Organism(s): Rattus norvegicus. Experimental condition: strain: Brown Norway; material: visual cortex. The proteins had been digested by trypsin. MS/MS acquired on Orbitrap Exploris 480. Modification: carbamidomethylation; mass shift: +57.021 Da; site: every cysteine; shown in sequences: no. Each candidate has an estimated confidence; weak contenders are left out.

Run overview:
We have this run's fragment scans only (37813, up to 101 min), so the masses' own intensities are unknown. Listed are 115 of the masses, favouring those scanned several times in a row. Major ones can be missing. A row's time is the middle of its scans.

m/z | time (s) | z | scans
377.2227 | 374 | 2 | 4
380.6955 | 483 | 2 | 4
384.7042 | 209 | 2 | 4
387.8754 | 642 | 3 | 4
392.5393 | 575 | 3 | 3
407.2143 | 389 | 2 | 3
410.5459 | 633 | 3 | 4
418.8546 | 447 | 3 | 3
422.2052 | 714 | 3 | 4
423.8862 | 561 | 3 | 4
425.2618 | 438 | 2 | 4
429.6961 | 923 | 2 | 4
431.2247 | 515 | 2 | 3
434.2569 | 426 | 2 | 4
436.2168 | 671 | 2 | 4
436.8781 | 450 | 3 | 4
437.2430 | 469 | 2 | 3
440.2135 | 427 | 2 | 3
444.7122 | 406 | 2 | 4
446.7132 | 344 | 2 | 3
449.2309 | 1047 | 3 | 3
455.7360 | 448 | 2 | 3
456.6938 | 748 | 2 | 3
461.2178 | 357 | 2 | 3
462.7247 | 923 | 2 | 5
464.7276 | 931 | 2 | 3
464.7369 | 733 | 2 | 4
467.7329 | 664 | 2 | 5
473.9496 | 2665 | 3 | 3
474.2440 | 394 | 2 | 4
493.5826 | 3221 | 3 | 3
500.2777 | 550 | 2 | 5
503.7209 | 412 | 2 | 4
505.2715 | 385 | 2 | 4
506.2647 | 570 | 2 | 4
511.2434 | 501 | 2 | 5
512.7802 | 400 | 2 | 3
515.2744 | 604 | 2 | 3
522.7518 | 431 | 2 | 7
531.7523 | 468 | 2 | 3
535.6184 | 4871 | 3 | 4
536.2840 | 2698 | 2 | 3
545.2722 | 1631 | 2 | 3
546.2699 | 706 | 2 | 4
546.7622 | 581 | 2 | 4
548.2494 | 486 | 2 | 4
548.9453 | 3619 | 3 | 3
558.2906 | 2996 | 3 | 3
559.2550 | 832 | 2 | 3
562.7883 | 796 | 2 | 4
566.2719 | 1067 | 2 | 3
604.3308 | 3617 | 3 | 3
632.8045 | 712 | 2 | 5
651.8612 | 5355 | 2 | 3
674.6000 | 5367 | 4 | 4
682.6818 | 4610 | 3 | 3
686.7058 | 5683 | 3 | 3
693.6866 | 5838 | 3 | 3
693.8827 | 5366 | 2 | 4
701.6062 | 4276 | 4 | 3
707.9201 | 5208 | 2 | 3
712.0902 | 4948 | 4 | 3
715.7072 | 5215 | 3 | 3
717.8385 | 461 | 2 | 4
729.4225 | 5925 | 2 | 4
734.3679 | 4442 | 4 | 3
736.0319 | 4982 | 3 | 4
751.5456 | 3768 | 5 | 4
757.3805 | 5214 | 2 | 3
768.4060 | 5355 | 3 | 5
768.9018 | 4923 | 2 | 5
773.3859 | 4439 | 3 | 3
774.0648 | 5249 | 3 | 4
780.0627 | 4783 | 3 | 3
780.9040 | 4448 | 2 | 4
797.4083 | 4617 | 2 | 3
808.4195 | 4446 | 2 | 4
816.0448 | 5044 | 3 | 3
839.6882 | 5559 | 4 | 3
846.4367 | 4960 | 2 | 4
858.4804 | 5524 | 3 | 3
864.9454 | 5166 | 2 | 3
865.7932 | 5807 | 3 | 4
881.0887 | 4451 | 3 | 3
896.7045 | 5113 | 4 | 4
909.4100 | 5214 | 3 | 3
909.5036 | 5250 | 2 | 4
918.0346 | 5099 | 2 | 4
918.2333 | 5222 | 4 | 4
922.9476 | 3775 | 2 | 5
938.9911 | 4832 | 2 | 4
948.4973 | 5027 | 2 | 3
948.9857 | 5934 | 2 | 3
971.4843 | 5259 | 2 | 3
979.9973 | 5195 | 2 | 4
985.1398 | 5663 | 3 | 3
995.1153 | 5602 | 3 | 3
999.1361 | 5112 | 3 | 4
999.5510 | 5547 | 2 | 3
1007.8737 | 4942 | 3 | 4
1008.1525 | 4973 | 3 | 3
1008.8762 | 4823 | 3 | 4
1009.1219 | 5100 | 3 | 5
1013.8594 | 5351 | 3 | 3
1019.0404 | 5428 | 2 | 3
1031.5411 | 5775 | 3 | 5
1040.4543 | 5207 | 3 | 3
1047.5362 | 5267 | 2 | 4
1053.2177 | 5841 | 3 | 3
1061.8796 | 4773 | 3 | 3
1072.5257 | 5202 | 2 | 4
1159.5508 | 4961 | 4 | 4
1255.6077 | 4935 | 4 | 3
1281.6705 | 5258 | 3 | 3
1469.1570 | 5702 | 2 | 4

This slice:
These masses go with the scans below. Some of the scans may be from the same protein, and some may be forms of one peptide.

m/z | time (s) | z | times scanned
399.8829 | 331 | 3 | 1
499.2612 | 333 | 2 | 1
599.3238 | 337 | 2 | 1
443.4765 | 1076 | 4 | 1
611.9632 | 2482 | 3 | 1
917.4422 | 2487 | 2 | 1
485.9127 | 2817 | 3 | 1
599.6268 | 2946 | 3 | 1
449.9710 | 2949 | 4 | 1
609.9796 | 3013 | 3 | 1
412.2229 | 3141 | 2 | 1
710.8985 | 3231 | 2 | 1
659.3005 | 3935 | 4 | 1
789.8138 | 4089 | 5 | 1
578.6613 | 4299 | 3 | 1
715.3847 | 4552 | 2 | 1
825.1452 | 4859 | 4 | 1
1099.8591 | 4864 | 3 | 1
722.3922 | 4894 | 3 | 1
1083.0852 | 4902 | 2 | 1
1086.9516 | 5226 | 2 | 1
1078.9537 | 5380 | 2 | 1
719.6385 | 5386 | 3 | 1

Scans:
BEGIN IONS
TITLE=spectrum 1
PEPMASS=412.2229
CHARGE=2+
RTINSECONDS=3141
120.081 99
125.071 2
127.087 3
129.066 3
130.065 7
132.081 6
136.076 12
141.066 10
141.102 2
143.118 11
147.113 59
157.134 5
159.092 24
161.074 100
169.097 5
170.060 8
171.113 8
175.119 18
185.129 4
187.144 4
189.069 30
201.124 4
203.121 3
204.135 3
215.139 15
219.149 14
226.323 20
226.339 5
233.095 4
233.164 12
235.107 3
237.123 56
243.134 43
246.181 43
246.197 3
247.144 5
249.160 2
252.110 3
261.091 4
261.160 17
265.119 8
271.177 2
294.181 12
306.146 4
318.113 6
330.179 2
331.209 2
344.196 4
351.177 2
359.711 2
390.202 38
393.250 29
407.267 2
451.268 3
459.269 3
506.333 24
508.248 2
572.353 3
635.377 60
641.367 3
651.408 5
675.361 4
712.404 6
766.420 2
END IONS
Assignments:
mz,ion
120.081,imm F
147.113,y1
161.074,a2
189.069,b2
215.139,int(EL-CO)
219.149,int(FV-CO)
233.095,int(ME-CO)
233.164,int(LF-CO)
243.134,int(EL)
246.181,y2
247.144,int(FV)
261.091,int(ME)
261.160,int(LF)
318.113,b3
390.202,int(ELF)
393.250,y3
506.333,y4
635.377,y5
766.420,y6
Shortlist:
  GMELFVK (99%)
Source protein: Aminoacylase-1A (Acy1a, Q6AYS7)

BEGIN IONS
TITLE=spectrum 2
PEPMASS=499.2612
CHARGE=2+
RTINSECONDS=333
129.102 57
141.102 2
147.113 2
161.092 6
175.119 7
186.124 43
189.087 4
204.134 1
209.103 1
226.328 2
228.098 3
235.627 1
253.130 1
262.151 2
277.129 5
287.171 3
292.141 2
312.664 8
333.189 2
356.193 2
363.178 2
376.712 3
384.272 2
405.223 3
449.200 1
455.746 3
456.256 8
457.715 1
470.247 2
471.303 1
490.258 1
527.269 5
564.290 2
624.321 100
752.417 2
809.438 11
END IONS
Assignments:
mz,ion
161.092,a2
175.119,y1
186.124,int(GK)
189.087,b2
209.103,int(HA)
228.098,b3-H2O
262.151,y2
287.171,int(TGK)
292.141,int(PGH)
312.664,y6²⁺
333.189,y3
356.193,b4-H2O
363.178,int(PGHA)
376.712,y7²⁺
405.223,y8²⁺
455.746,y9²⁺
470.247,y4
490.258,prec-H2O²⁺
527.269,y5
624.321,y6
752.417,y7
809.438,y8
Shortlist:
  STGKPGHASR (99%)
Source protein: Aminoacylase-1A (Acy1a, Q6AYS7)

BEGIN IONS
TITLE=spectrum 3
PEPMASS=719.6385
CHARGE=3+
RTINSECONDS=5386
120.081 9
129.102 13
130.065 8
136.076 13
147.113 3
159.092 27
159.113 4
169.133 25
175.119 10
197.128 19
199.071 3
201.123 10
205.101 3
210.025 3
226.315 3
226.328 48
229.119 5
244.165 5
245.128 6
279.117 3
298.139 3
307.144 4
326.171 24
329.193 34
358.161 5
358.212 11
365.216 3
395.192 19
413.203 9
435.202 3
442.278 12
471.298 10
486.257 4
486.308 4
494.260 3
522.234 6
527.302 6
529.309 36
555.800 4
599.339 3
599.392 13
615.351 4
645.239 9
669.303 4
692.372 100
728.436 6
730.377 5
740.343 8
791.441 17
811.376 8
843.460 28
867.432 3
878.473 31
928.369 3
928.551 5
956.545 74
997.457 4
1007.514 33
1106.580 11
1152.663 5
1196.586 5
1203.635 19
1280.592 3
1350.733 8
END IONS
Assignments:
mz,ion
120.081,imm F
129.102,y1-H2O
147.113,y1
159.092,imm W
205.101,a2
307.144,y2
435.202,y4
522.234,y5
669.303,y6
740.343,y7
811.376,y8
997.457,y9
1280.592,y11
Shortlist:
  MTPTDDTDPWWAAFSGACK (90%)
Source protein: Aminoacylase-1A (Acy1a, Q6AYS7) (or a close relative)
Probable co-eluting peptide: DLEKPFLLPVESVYSIPGR, charge 3, m/z 720.40; its peaks: y1 175.119, b2 229.119, y3 329.193, b3 358.161, y4 442.278, b4 486.257, y5 529.309, y6 692.372, b6 730.377, y7 791.441, b7 843.460, y8 878.473, b8 956.545, y9 1007.514, y10 1106.580, b10 1152.663, y11 1203.635

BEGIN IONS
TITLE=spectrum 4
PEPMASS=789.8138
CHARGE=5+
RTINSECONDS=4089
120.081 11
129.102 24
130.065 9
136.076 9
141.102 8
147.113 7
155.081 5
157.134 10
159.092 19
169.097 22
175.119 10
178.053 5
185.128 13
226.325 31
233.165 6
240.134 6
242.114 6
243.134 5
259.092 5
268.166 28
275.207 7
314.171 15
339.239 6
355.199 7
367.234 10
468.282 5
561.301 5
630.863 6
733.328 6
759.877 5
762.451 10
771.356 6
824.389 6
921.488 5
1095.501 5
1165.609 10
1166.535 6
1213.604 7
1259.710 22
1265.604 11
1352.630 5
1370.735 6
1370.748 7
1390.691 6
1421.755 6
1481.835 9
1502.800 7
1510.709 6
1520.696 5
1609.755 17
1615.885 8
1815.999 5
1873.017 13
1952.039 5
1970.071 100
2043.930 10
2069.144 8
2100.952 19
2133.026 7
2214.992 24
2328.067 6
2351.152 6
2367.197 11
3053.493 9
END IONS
Assignments:
mz,ion
129.102,y1-H2O
136.076,imm Y
141.102,int(AP-CO)
147.113,y1
155.081,int(PG)
159.092,imm W
169.097,int(AP)
240.134,int(APA)
242.114,int(PGS)
268.166,int(PAV)
275.207,y2
355.199,int(PGSL)
367.234,int(PAVV)
468.282,int(PGSLI)
762.451,y6
1095.501,b10
1166.535,b11
1259.710,y11
1265.604,b12
1352.630,b13
1370.748,y12-NH3
1502.800,y13
1520.696,b14-H2O
1609.755,b15
1615.885,y14
1815.999,y16
1873.017,y17
1970.071,y18
2069.144,y19
Shortlist:
  INNAHTIGCNAVSWAPAVVPGSLIDQPSGQKPNYIKK (90%)
Source protein: Protein SEC13 homolog (Sec13, Q5XFW8)

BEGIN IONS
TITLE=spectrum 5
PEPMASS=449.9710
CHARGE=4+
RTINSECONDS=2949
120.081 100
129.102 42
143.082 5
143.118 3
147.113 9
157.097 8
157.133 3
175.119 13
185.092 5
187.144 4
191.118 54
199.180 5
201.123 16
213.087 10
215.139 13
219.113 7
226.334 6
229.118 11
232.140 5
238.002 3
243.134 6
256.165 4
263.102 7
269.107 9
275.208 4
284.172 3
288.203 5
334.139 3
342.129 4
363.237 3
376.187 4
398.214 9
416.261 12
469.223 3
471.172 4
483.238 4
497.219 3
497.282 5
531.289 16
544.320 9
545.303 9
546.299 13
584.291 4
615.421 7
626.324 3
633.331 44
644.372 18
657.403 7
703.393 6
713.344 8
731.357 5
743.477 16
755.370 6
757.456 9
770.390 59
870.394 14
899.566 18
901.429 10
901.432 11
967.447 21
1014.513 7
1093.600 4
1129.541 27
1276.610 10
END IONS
Assignments:
mz,ion
120.081,imm F
129.102,y1-H2O
147.113,y1
187.144,a2
215.139,b2
284.172,y2
342.129,int(PDE)
398.214,y4
471.172,int(PDEE)
483.238,b4
497.282,y5
584.291,b5
626.324,y6
713.344,b6-H2O
731.357,b6
755.370,y7
870.394,y8
967.447,y9
Shortlist:
  TIHMTFVPDEEVGGHK (99%)
Source protein: Aminoacylase-1A (Acy1a, Q6AYS7)
Probable co-eluting peptide: AFDLMHSGNSIR, charge 3, m/z 449.89; its peaks: y1 175.119, b2 219.113, y2 288.203, b3 334.139, y5 546.299, y6 633.331, y7 770.390, y8 901.429, y9 1014.513, y10 1129.541, y11 1276.610

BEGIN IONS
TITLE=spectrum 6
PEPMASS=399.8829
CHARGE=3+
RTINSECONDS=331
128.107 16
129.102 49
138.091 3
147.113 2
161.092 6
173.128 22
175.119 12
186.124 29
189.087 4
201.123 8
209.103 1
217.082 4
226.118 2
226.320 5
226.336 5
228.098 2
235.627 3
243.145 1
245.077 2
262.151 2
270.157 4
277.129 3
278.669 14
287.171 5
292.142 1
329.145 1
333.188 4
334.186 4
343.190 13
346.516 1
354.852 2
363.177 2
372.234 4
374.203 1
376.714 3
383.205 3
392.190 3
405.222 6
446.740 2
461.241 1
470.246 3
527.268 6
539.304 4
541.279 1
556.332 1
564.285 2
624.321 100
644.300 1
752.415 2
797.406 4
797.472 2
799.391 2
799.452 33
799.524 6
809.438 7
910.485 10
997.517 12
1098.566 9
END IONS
Compared with scan 2, this peptide measures about 200.12 Da heavier. Recurring here: scan 2's y3, y4, y5, y6, y7, y7²⁺, y8 and y8²⁺.
Assignments:
mz,ion
161.092,int(TS-CO)
173.128,a2
175.119,y1
186.124,int(GK)
189.087,int(TS)
201.123,b2
209.103,int(HA)
235.627,y4²⁺
262.151,y2
287.171,int(TGK)
292.142,int(PGH)
333.188,y3
363.177,int(PGHA)
374.203,int(STGK)
376.714,y7²⁺
405.222,y8²⁺
446.740,y9-H2O²⁺
470.246,y4
527.268,y5
624.321,y6
752.415,y7
809.438,y8
910.485,y9
997.517,y10
1098.566,y11
Shortlist:
  VTSTGKPGHASR (99%)
Source protein: Aminoacylase-1A (Acy1a, Q6AYS7)

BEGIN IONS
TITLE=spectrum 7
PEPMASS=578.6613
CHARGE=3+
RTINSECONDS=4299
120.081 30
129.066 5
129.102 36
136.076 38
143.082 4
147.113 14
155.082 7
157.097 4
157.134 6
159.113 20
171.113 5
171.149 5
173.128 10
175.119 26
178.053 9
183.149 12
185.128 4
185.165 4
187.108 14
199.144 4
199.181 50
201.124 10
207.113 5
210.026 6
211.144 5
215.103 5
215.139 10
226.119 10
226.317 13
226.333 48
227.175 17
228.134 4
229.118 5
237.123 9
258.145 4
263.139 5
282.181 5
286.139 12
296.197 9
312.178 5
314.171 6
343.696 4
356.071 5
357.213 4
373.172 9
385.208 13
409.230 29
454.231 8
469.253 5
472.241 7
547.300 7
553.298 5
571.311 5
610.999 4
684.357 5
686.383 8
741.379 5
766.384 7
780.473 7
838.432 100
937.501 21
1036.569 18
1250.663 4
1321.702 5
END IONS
Assignments:
mz,ion
120.081,imm F
175.119,y1
199.181,a2
226.119,int(GAP)
227.175,b2
258.145,int(SVA)
286.139,int(VAD)
296.197,b3-H2O
314.171,int(DVV)
373.172,int(SVAD)
385.208,int(VADV)
469.253,y9²⁺
547.300,y5
684.357,y6
741.379,y7
838.432,y8
937.501,y9
1036.569,y10
1250.663,y12
1321.702,y13
Shortlist:
  ILSVADVVVPGHGAPFR (99%)
Source protein: Metallo-beta-lactamase domain-containing protein 1 (Mblac1, Q6AYD1)

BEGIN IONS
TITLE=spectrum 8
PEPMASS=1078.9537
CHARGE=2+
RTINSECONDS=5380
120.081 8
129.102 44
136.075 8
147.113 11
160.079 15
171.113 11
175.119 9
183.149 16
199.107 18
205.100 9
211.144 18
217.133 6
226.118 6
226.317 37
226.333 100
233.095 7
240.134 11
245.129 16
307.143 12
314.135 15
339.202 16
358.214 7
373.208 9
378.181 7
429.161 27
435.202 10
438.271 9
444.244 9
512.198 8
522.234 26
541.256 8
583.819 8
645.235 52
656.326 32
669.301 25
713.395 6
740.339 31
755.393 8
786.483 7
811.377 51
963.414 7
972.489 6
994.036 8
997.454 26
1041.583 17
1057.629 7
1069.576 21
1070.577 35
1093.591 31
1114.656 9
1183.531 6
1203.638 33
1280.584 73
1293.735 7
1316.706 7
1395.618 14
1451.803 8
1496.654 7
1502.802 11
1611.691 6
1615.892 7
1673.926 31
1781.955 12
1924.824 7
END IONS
The same neutral mass as scan 3, at another charge and at about the same time. Recurring here: scan 3's y2, y4, y5, y6, y7, y8, y9 and y11.
Assignments:
mz,ion
120.081,imm F
129.102,y1-H2O
147.113,y1
205.100,a2
233.095,b2
307.143,y2
314.135,int(PTD)
378.181,y3
429.161,int(PTDD)
435.202,y4
522.234,y5
541.256,int(PWWA)
645.235,int(PTDDTD)
669.301,y6
740.339,y7
811.377,y8
997.454,y9
1183.531,y10
1280.584,y11
1395.618,y12
1496.654,y13
1611.691,y14
1924.824,y17
Shortlist:
  MTPTDDTDPWWAAFSGACK (99%)
Source protein: Aminoacylase-1A (Acy1a, Q6AYS7) (or a close relative)
Probable co-eluting peptide: RKGGQAVDSGIPLLSVSDPFIPLQVPDAPEK, charge 3, m/z 1077.58; its peaks: y3 373.208, y4 444.244, y6 656.326, y7 755.393, b11 1069.576, y10 1093.591

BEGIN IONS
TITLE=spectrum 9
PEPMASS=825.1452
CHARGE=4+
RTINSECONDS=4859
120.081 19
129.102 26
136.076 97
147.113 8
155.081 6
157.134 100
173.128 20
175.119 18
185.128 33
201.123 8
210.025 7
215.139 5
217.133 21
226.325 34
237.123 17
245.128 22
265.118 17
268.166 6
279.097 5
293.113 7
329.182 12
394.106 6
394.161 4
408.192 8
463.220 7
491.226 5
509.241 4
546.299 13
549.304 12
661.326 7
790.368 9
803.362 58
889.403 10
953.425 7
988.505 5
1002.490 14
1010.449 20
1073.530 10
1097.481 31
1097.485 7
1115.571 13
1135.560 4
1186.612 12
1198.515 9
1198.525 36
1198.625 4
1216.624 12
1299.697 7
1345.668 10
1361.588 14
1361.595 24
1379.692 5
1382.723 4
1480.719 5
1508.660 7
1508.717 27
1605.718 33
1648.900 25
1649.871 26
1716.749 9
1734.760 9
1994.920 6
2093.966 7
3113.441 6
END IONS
Assignments:
mz,ion
120.081,imm F
136.076,imm Y
157.134,a2
175.119,y1
185.128,b2
215.139,int(IT)
217.133,int(PF-CO)
237.123,int(TY-CO)
245.128,int(PF)
265.118,int(TY)
279.097,int(YD)
293.113,int(YE)
394.161,int(TYE)
408.192,int(PFY)
463.220,b4
509.241,int(PFYT)
546.299,y4
661.326,y5
790.368,y6
803.362,y13²⁺
953.425,y7
1010.449,y8
1073.530,b9
1097.485,y9
1135.560,b19-H2O²⁺
1186.612,b10
1198.525,y10
1299.697,b11
1361.595,y11
1382.723,b12-H2O
1508.660,y12
1605.718,y13
1716.749,y14-H2O
1734.760,y14
3113.441,y25
Shortlist:
  AIYDIERPDLITYEPFYTSGYEDKQDR (99%)
Source protein: Actin-binding LIM protein 1 (Ablim1, A0A8I5ZVV8)

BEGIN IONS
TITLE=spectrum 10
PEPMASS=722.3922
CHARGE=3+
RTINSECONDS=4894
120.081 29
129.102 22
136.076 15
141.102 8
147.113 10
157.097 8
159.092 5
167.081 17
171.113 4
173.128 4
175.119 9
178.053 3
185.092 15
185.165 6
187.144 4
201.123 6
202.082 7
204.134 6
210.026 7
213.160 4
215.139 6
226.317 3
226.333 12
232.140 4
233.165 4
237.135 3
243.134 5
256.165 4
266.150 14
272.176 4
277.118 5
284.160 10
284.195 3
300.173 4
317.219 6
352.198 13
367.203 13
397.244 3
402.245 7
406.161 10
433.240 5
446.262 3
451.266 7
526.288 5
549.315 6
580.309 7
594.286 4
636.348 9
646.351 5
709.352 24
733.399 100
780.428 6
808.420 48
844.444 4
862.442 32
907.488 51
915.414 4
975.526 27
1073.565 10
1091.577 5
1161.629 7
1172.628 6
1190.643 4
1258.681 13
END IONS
Assignments:
mz,ion
120.081,imm F
157.097,int(PS-CO)
167.081,int(PS-H2O)
171.113,int(GL)
175.119,y1
185.092,int(PS)
185.165,int(VI-CO)
187.144,a2
213.160,int(VI)
215.139,b2
232.140,y2
237.135,int(HV)
243.134,int(IE)
266.150,int(VPS-H2O)
284.160,int(VPS)
352.198,b3
367.203,y7²⁺
397.244,int(PSVI)
402.245,y4
451.266,b4
526.288,int(PSVIE)
549.315,y5
580.309,b5
636.348,y6
709.352,b6
733.399,y7
780.428,a7
808.420,b7
862.442,y8
907.488,b8
975.526,y9
1073.565,b10-H2O
1091.577,b10
1161.629,y11
1172.628,b11-H2O
1190.643,b11
1258.681,y12
Shortlist:
  TLHVEEVVPSVIEPSFGLGR (99%)
Source protein: Glycine--tRNA ligase (Gars1, Q5I0G4)

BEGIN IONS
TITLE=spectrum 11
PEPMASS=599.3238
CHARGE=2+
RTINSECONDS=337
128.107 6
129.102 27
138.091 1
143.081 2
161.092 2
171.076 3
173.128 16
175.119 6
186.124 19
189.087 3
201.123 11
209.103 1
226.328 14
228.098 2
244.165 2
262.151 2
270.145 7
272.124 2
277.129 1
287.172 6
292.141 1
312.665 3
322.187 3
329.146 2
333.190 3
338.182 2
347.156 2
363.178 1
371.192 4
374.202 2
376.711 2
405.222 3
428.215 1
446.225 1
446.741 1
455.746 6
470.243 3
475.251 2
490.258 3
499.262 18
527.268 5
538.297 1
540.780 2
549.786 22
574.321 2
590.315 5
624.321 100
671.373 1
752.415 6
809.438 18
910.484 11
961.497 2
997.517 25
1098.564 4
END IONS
The same neutral mass as scan 6, in a different charge state and at about the same time. Shared peaks include that scan's y6, y7, y7²⁺, y8, y8²⁺, y9, y10 and y11.
Assignments:
mz,ion
161.092,int(TS-CO)
171.076,int(TS-H2O)
173.128,a2
175.119,y1
186.124,int(GK)
189.087,int(TS)
201.123,b2
209.103,int(HA)
262.151,y2
270.145,b3-H2O
287.172,int(TGK)
292.141,int(PGH)
312.665,y6²⁺
333.190,y3
347.156,int(TSTG)
363.178,int(PGHA)
371.192,b4-H2O
374.202,int(STGK)
376.711,y7²⁺
405.222,y8²⁺
428.215,b5-H2O
446.225,b5
446.741,y9-H2O²⁺
455.746,y9²⁺
470.243,y4
490.258,y10-H2O²⁺
499.262,y10²⁺
527.268,y5
540.780,y11-H2O²⁺
549.786,y11²⁺
574.321,b6
590.315,prec-H2O²⁺
624.321,y6
671.373,b7
752.415,y7
809.438,y8
910.484,y9
997.517,y10
1098.564,y11
Shortlist:
  VTSTGKPGHASR (90%)
Source protein: Aminoacylase-1A (Acy1a, Q6AYS7)

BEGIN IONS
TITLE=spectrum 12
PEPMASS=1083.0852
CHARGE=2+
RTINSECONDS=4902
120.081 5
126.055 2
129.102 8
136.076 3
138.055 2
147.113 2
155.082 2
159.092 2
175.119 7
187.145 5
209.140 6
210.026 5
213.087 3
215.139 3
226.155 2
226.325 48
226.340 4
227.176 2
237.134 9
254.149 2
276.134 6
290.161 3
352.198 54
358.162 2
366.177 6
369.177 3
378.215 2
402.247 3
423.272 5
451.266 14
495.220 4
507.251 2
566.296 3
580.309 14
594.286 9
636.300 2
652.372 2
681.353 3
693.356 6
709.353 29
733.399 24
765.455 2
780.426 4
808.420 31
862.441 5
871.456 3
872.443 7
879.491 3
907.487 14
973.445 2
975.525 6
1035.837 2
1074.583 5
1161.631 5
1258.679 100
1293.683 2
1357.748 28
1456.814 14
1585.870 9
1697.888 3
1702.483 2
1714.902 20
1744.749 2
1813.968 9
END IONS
The same neutral mass as scan 10, at another charge and at about the same time. Shared peaks include scan 10's b8, y1, y4, y7, y8, y9, y11 and y12.
Assignments:
mz,ion
120.081,imm F
175.119,y1
187.145,a2
209.140,int(HV-CO)
215.139,b2
237.134,int(HV)
352.198,b3
358.162,int(VEE)
366.177,int(HVE)
402.247,y4
423.272,a4
451.266,b4
495.220,int(HVEE)
580.309,b5
652.372,b12²⁺
681.353,a6
709.353,b6
733.399,y7
780.426,a7
808.420,b7
862.441,y8
879.491,a8
907.487,b8
975.525,y9
1161.631,y11
1258.679,y12
1357.748,y13
1456.814,y14
1585.870,y15
1697.888,y16-NH3
1714.902,y16
1813.968,y17
Shortlist:
  TLHVEEVVPSVIEPSFGLGR (99%)
Source protein: Glycine--tRNA ligase (Gars1, Q5I0G4)

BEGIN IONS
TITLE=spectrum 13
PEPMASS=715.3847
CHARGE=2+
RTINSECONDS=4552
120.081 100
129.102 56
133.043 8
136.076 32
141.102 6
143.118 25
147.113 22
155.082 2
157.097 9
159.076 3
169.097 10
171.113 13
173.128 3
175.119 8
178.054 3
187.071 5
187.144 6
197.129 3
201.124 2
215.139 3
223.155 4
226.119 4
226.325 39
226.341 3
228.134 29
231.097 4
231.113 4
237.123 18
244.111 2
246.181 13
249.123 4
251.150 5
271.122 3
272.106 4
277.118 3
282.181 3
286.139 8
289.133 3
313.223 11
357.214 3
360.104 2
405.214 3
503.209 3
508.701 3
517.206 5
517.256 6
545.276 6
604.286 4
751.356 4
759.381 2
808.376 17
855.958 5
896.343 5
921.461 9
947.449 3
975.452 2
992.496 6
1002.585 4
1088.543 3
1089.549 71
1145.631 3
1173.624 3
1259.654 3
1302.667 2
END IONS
Assignments:
mz,ion
120.081,imm F
129.102,int(VG-CO)
141.102,int(PA-CO)
143.118,a2
157.097,int(VG)
169.097,int(PA)
171.113,b2
175.119,y1
228.134,b3
282.181,int(IPA)
405.214,int(LGFS)
517.256,y4
545.276,y10²⁺
604.286,y5
751.356,y6
808.376,y7
921.461,y8
992.496,y9
1089.549,y10
1259.654,y12
Shortlist:
  AVGIPALGFSPMNR (99%)
Source protein: Aminoacylase-1A (Acy1a, Q6AYS7) (or a close relative)

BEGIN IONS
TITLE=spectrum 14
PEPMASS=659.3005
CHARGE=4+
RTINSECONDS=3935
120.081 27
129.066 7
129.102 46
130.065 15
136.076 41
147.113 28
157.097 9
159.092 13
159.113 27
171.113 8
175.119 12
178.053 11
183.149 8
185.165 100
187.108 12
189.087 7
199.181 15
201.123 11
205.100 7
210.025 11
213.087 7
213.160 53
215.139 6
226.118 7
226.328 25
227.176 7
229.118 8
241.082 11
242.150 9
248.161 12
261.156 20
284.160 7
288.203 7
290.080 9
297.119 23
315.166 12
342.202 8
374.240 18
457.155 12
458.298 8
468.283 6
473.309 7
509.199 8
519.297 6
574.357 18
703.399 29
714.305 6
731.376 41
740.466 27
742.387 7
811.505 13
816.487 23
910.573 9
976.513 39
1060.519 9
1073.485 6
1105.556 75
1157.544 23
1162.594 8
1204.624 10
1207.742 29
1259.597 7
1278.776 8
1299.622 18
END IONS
Assignments:
mz,ion
120.081,imm F
136.076,imm Y
159.092,imm W
175.119,y1
742.387,y6
1073.485,y9
Shortlist:
  EHWHHDPFEAFKDSEGYIYAR (60%)
Source protein: Aminoacylase-1A (Acy1a, Q6AYS7), if the peptide is right
Probable co-eluting peptide: LVECLETVLNK, charge 2, m/z 659.36; its peaks: y1 147.113, b2 213.160, y2 261.156, b3 342.202, y3 374.240, y4 473.309, y5 574.357, y6 703.399, y7 816.487, y8 976.513, y9 1105.556, y10 1204.624

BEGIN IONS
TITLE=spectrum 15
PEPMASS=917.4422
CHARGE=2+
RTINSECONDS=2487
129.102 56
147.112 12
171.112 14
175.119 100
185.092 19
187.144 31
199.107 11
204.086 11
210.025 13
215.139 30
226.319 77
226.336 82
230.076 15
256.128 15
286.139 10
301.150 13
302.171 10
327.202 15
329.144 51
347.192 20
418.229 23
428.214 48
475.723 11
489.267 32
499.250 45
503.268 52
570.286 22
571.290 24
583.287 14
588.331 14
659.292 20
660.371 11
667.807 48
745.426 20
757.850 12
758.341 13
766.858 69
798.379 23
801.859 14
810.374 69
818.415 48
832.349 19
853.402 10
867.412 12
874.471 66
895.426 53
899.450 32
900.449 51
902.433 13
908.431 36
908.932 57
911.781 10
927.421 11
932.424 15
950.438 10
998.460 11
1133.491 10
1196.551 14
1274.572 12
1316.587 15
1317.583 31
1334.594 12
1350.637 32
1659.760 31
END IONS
Assignments:
mz,ion
175.119,y1
187.144,a2
215.139,b2
256.128,int(PSA)
286.139,int(SPT)
302.171,b3
475.723,y8²⁺
503.268,y4
659.292,y12-NH3²⁺
667.807,y12²⁺
757.850,y14-H2O²⁺
758.341,y14-NH3²⁺
766.858,y14²⁺
801.859,y15-NH3²⁺
810.374,y15²⁺
908.431,prec-H2O²⁺
908.932,prec-NH3²⁺
932.424,y8-H2O
950.438,y8
1133.491,y10-NH3
1316.587,y12-H2O
1317.583,y12-NH3
1659.760,b16
Shortlist:
  TLSPTPSAEGFQDGRDR (90%)
Source protein: Actin-binding LIM protein 1 (Ablim1, A0A8I5ZVV8)

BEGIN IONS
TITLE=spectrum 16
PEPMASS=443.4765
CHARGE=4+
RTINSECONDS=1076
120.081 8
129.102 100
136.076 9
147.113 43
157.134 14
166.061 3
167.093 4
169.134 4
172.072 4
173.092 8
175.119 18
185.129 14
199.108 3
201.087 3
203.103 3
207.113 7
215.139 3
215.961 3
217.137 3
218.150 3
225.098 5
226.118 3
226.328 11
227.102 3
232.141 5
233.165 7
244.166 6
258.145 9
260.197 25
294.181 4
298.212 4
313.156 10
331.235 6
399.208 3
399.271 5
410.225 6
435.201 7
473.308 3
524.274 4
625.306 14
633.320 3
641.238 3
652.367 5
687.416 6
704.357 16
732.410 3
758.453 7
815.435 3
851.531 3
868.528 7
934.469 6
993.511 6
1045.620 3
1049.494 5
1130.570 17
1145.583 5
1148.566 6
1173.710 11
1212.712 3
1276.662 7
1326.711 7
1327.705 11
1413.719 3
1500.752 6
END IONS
Assignments:
mz,ion
172.072,b2
175.119,y1
410.225,y8²⁺
732.410,y7
934.469,y9
1049.494,y10
1148.566,y11
1276.662,y12
1413.719,y13
1500.752,y14
Shortlist:
  NGVSHKVDDSSGSIGRR (90%)
Source protein: Glycine--tRNA ligase (Gars1, Q5I0G4)

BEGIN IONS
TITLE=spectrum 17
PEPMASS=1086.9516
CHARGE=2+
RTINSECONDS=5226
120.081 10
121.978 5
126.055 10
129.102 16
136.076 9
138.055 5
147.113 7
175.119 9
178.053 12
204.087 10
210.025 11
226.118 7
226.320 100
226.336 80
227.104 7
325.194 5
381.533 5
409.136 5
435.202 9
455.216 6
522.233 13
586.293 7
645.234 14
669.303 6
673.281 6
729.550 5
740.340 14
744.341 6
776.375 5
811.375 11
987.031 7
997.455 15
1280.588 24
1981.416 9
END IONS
Compared with scan 3, this peptide measures about 15.99 Da heavier. Recurring here: scan 3's y1, y4, y5, y6, y7, y8, y9 and y11.
Assignments:
mz,ion
120.081,imm F
129.102,y1-H2O
147.113,y1
435.202,y4
522.233,y5
645.234,int(PTDDTD)
669.303,y6
740.340,y7
811.375,y8
997.455,y9
1280.588,y11
Shortlist:
  M(ox)TPTDDTDPWWAAFSGACK (90%)
Source protein: Aminoacylase-1A (Acy1a, Q6AYS7) (or a close relative)

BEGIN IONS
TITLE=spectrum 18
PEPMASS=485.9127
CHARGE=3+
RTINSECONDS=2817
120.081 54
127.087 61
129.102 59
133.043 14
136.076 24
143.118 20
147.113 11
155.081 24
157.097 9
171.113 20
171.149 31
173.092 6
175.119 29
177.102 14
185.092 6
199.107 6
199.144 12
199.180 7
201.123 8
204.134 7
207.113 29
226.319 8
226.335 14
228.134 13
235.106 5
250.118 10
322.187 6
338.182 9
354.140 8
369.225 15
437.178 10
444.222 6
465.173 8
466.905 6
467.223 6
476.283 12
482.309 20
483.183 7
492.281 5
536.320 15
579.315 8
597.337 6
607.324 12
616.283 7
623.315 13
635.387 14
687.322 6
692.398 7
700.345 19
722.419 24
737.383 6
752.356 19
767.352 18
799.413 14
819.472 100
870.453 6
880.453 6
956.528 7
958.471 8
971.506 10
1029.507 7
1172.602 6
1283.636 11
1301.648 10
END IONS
Assignments:
mz,ion
120.081,imm F
127.087,a2
155.081,b2
175.119,y1
322.187,y2
354.140,int(SEH)
466.905,y12³⁺
483.183,int(ESEH)
536.320,y4
635.387,y5
722.419,y6
819.472,y7
956.528,y8
1172.602,y10
1283.636,y11-H2O
1301.648,y11
Shortlist:
  GPESEHPSVTLFR (99%)
Source protein: Aminoacylase-1A (Acy1a, Q6AYS7)

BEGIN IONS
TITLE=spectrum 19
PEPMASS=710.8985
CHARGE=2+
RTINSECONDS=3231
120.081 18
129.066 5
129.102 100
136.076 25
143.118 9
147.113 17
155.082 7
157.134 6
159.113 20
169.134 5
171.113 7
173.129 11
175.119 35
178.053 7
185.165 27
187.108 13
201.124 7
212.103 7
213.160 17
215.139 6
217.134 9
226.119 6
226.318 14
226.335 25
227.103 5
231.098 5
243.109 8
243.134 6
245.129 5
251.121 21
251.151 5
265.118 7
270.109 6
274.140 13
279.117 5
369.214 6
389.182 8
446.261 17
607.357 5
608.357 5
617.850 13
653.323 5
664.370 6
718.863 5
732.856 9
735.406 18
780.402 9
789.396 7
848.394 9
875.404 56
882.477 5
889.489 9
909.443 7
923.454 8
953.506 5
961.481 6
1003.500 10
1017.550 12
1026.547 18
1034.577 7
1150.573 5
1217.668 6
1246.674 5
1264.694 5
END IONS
Assignments:
mz,ion
136.076,imm Y
159.113,a2
175.119,y1
187.108,b2
274.140,b3
369.214,b4-H2O
617.850,y10²⁺
889.489,y7-NH3
1017.550,y8-NH3
1034.577,y8
1217.668,y10-NH3
1246.674,b11
Shortlist:
  SVSIQYLEAVRR (90%)
Source protein: Aminoacylase-1A (Acy1a, Q6AYS7)

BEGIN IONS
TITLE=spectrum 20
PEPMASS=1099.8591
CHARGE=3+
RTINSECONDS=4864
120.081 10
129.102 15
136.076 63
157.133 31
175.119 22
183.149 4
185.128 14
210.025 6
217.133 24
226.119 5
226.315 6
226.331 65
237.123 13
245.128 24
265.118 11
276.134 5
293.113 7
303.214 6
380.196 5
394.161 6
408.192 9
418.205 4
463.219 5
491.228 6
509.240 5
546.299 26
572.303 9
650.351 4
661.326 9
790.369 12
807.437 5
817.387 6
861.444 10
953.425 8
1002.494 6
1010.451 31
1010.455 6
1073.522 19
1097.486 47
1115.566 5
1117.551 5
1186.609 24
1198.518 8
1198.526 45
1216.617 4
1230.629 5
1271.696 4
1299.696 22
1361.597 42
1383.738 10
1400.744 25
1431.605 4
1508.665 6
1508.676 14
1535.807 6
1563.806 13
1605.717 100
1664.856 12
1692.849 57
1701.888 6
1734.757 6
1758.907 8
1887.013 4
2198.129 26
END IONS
The same neutral mass as scan 9, in a different charge state and at about the same time. Recurring here: scan 9's y7, y8, y9, y10, y11, y12, y13 and y14.
Assignments:
mz,ion
120.081,imm F
136.076,imm Y
157.133,a2
175.119,y1
185.128,b2
217.133,int(PF-CO)
237.123,int(TY-CO)
245.128,int(PF)
265.118,int(TY)
293.113,int(YE)
394.161,int(TYE)
408.192,int(PFY)
418.205,y3
463.219,b4
509.240,int(PFYT)
546.299,y4
650.351,b11²⁺
661.326,y5
790.369,y6
861.444,b7
953.425,y7
1010.455,y8
1073.522,b9
1097.486,y9
1186.609,b10
1198.526,y10
1271.696,a11
1299.696,b11
1361.597,y11
1400.744,b12
1508.665,y12
1535.807,a13
1563.806,b13
1605.717,y13
1664.856,a14
1692.849,b14
1734.757,y14
Shortlist:
  AIYDIERPDLITYEPFYTSGYEDKQDR (99%)
Source protein: Actin-binding LIM protein 1 (Ablim1, A0A8I5ZVV8)

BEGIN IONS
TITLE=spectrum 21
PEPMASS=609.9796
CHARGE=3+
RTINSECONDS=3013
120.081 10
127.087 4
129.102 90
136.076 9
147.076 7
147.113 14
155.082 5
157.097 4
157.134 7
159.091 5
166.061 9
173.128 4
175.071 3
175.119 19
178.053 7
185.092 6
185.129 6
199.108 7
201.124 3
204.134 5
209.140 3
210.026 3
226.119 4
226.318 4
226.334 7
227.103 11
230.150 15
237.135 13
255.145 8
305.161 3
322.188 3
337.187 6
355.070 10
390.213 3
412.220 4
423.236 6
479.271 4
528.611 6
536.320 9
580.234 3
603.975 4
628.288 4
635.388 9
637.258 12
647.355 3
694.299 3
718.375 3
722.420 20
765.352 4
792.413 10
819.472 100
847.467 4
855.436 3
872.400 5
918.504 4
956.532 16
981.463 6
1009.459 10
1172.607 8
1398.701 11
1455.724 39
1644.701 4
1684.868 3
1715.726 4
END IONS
Relative to scan 18, this peptide measures about 372.20 Da heavier. Shared peaks include that scan's y1, y2, y4, y5, y6, y7, y8 and y10.
Assignments:
mz,ion
120.081,imm F
127.087,int(GP-CO)
155.082,int(GP)
157.097,int(PS-CO)
173.128,int(VT-CO)
175.119,y1
185.092,int(PS)
201.124,int(VT)
227.103,b2-H2O
230.150,int(TK)
305.161,y2-NH3
322.188,y2
412.220,b4-H2O
528.611,y14³⁺
536.320,y4
580.234,int(PESEH)
603.975,prec-H2O³⁺
635.388,y5
722.420,y6
792.413,y14²⁺
819.472,y7
872.400,b8
956.532,y8
981.463,a9
1009.459,b9
1172.607,y10
1398.701,y12
1455.724,y13
1684.868,y15
Shortlist:
  (ac)-TTKGPESEHPSVTLFR (99%)
Source protein: Aminoacylase-1A (Acy1a, Q6AYS7)

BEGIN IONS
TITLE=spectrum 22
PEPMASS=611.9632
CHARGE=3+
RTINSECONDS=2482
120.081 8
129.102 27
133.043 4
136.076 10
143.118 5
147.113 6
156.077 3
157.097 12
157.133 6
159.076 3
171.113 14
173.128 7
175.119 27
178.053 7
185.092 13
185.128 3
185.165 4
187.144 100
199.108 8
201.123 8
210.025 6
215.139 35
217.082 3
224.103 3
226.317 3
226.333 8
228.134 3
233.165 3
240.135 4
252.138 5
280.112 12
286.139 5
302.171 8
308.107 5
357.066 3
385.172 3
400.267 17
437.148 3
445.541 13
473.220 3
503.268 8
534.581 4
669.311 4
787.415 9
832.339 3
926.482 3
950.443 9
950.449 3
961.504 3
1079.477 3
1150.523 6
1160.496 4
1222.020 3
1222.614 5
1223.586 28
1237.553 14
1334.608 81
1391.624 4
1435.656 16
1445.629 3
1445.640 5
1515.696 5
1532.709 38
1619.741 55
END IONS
The same neutral mass as scan 15, in a different charge state and at about the same time. The peaks in common include that scan's b2, b3, y1, y4 and y8.
Assignments:
mz,ion
120.081,imm F
157.097,int(SP-CO)
159.076,int(SA)
171.113,int(PT-CO)
173.128,int(LS-CO)
175.119,y1
185.092,int(SP)
187.144,a2
199.108,int(PT)
201.123,int(LS)
215.139,b2
252.138,y4²⁺
286.139,int(SPT)
302.171,b3
385.172,int(PSAE)
503.268,y4
950.443,y8
1079.477,y9
1150.523,y10
1237.553,y11
1334.608,y12
1435.656,y13
1532.709,y14
1619.741,y15
Shortlist:
  TLSPTPSAEGFQDGRDR (99%)
Source protein: Actin-binding LIM protein 1 (Ablim1, A0A8I5ZVV8)

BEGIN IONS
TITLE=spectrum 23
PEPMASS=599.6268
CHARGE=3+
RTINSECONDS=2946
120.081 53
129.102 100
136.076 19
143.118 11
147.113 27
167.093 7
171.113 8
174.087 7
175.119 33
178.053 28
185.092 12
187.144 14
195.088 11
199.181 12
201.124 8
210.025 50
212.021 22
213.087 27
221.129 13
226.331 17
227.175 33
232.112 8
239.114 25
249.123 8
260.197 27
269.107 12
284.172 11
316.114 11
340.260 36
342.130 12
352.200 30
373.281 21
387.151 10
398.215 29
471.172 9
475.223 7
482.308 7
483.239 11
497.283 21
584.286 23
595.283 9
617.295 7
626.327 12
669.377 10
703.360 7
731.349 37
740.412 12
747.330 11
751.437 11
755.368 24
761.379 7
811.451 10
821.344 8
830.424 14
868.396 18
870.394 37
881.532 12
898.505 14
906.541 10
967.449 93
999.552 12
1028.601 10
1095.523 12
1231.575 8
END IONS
Same neutral mass as scan 5, in a different charge state and at about the same time. Shared peaks include that scan's y1, y2, y4, y5, y6, y7, y8 and y9.
Assignments:
mz,ion
120.081,imm F
129.102,y1-H2O
147.113,y1
187.144,a2
284.172,y2
342.130,int(PDE)
352.200,b3
398.215,y4
471.172,int(PDEE)
475.223,y9-H2O²⁺
483.239,b4
497.283,y5
584.286,b5
626.327,y6
703.360,a6
731.349,b6
755.368,y7
830.424,b7
870.394,y8
967.449,y9
Shortlist:
  TIHMTFVPDEEVGGHK (99%)
Source protein: Aminoacylase-1A (Acy1a, Q6AYS7)

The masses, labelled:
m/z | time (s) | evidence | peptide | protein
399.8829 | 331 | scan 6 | VTSTGKPGHASR | Acy1a
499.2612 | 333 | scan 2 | STGKPGHASR | Acy1a
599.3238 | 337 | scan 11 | VTSTGKPGHASR | Acy1a
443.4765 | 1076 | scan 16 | NGVSHKVDDSSGSIGRR | Gars1
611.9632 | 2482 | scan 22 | TLSPTPSAEGFQDGRDR | Ablim1
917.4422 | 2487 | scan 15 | TLSPTPSAEGFQDGRDR | Ablim1
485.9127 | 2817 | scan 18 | GPESEHPSVTLFR | Acy1a
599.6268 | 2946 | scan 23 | TIHMTFVPDEEVGGHK | Acy1a
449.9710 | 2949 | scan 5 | TIHMTFVPDEEVGGHK | Acy1a
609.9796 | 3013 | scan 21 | (ac)-TTKGPESEHPSVTLFR | Acy1a
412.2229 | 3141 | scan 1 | GMELFVK | Acy1a
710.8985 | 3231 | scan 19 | SVSIQYLEAVRR | Acy1a
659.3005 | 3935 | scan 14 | EHWHHDPFEAFKDSEGYIYAR (uncertain) | Acy1a, if the peptide is right
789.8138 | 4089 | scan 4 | INNAHTIGCNAVSWAPAVVPGSLIDQPSGQKPNYIKK | Sec13
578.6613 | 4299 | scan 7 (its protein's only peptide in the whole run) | ILSVADVVVPGHGAPFR | Mblac1 (rests on one peptide)
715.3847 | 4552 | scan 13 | AVGIPALGFSPMNR | Acy1a (or a close relative)
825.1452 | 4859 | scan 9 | AIYDIERPDLITYEPFYTSGYEDKQDR | Ablim1
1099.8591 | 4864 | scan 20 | AIYDIERPDLITYEPFYTSGYEDKQDR | Ablim1
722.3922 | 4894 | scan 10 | TLHVEEVVPSVIEPSFGLGR | Gars1
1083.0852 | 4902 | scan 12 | TLHVEEVVPSVIEPSFGLGR | Gars1
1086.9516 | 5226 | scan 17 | M(ox)TPTDDTDPWWAAFSGACK | Acy1a (or a close relative)
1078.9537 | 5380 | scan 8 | MTPTDDTDPWWAAFSGACK | Acy1a (or a close relative)
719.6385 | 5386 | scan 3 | MTPTDDTDPWWAAFSGACK | Acy1a (or a close relative)

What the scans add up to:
- Scans 1, 2, 3, 5, 6, 8, 11, 13, 17, 18, 19, 21 and 23: 9 peptides of Aminoacylase-1A (Acy1a, Q6AYS7). These scans cover residues 2-17, 116-127, 138-160, 198-209, 314-332 and 354-367 of its 408 residues. 2 of the peptides could also come from a close relative. Scan 14 may belong here too.
- Scans 9, 15, 20 and 22: 2 peptides of Actin-binding LIM protein 1 (Ablim1, A0A8I5ZVV8). These scans cover residues 421-447 and 456-472 of its 805 residues.
- Scans 10, 12 and 16: 2 peptides of Glycine--tRNA ligase (Gars1, Q5I0G4). These scans cover residues 553-572 and 630-646 of its 728 residues.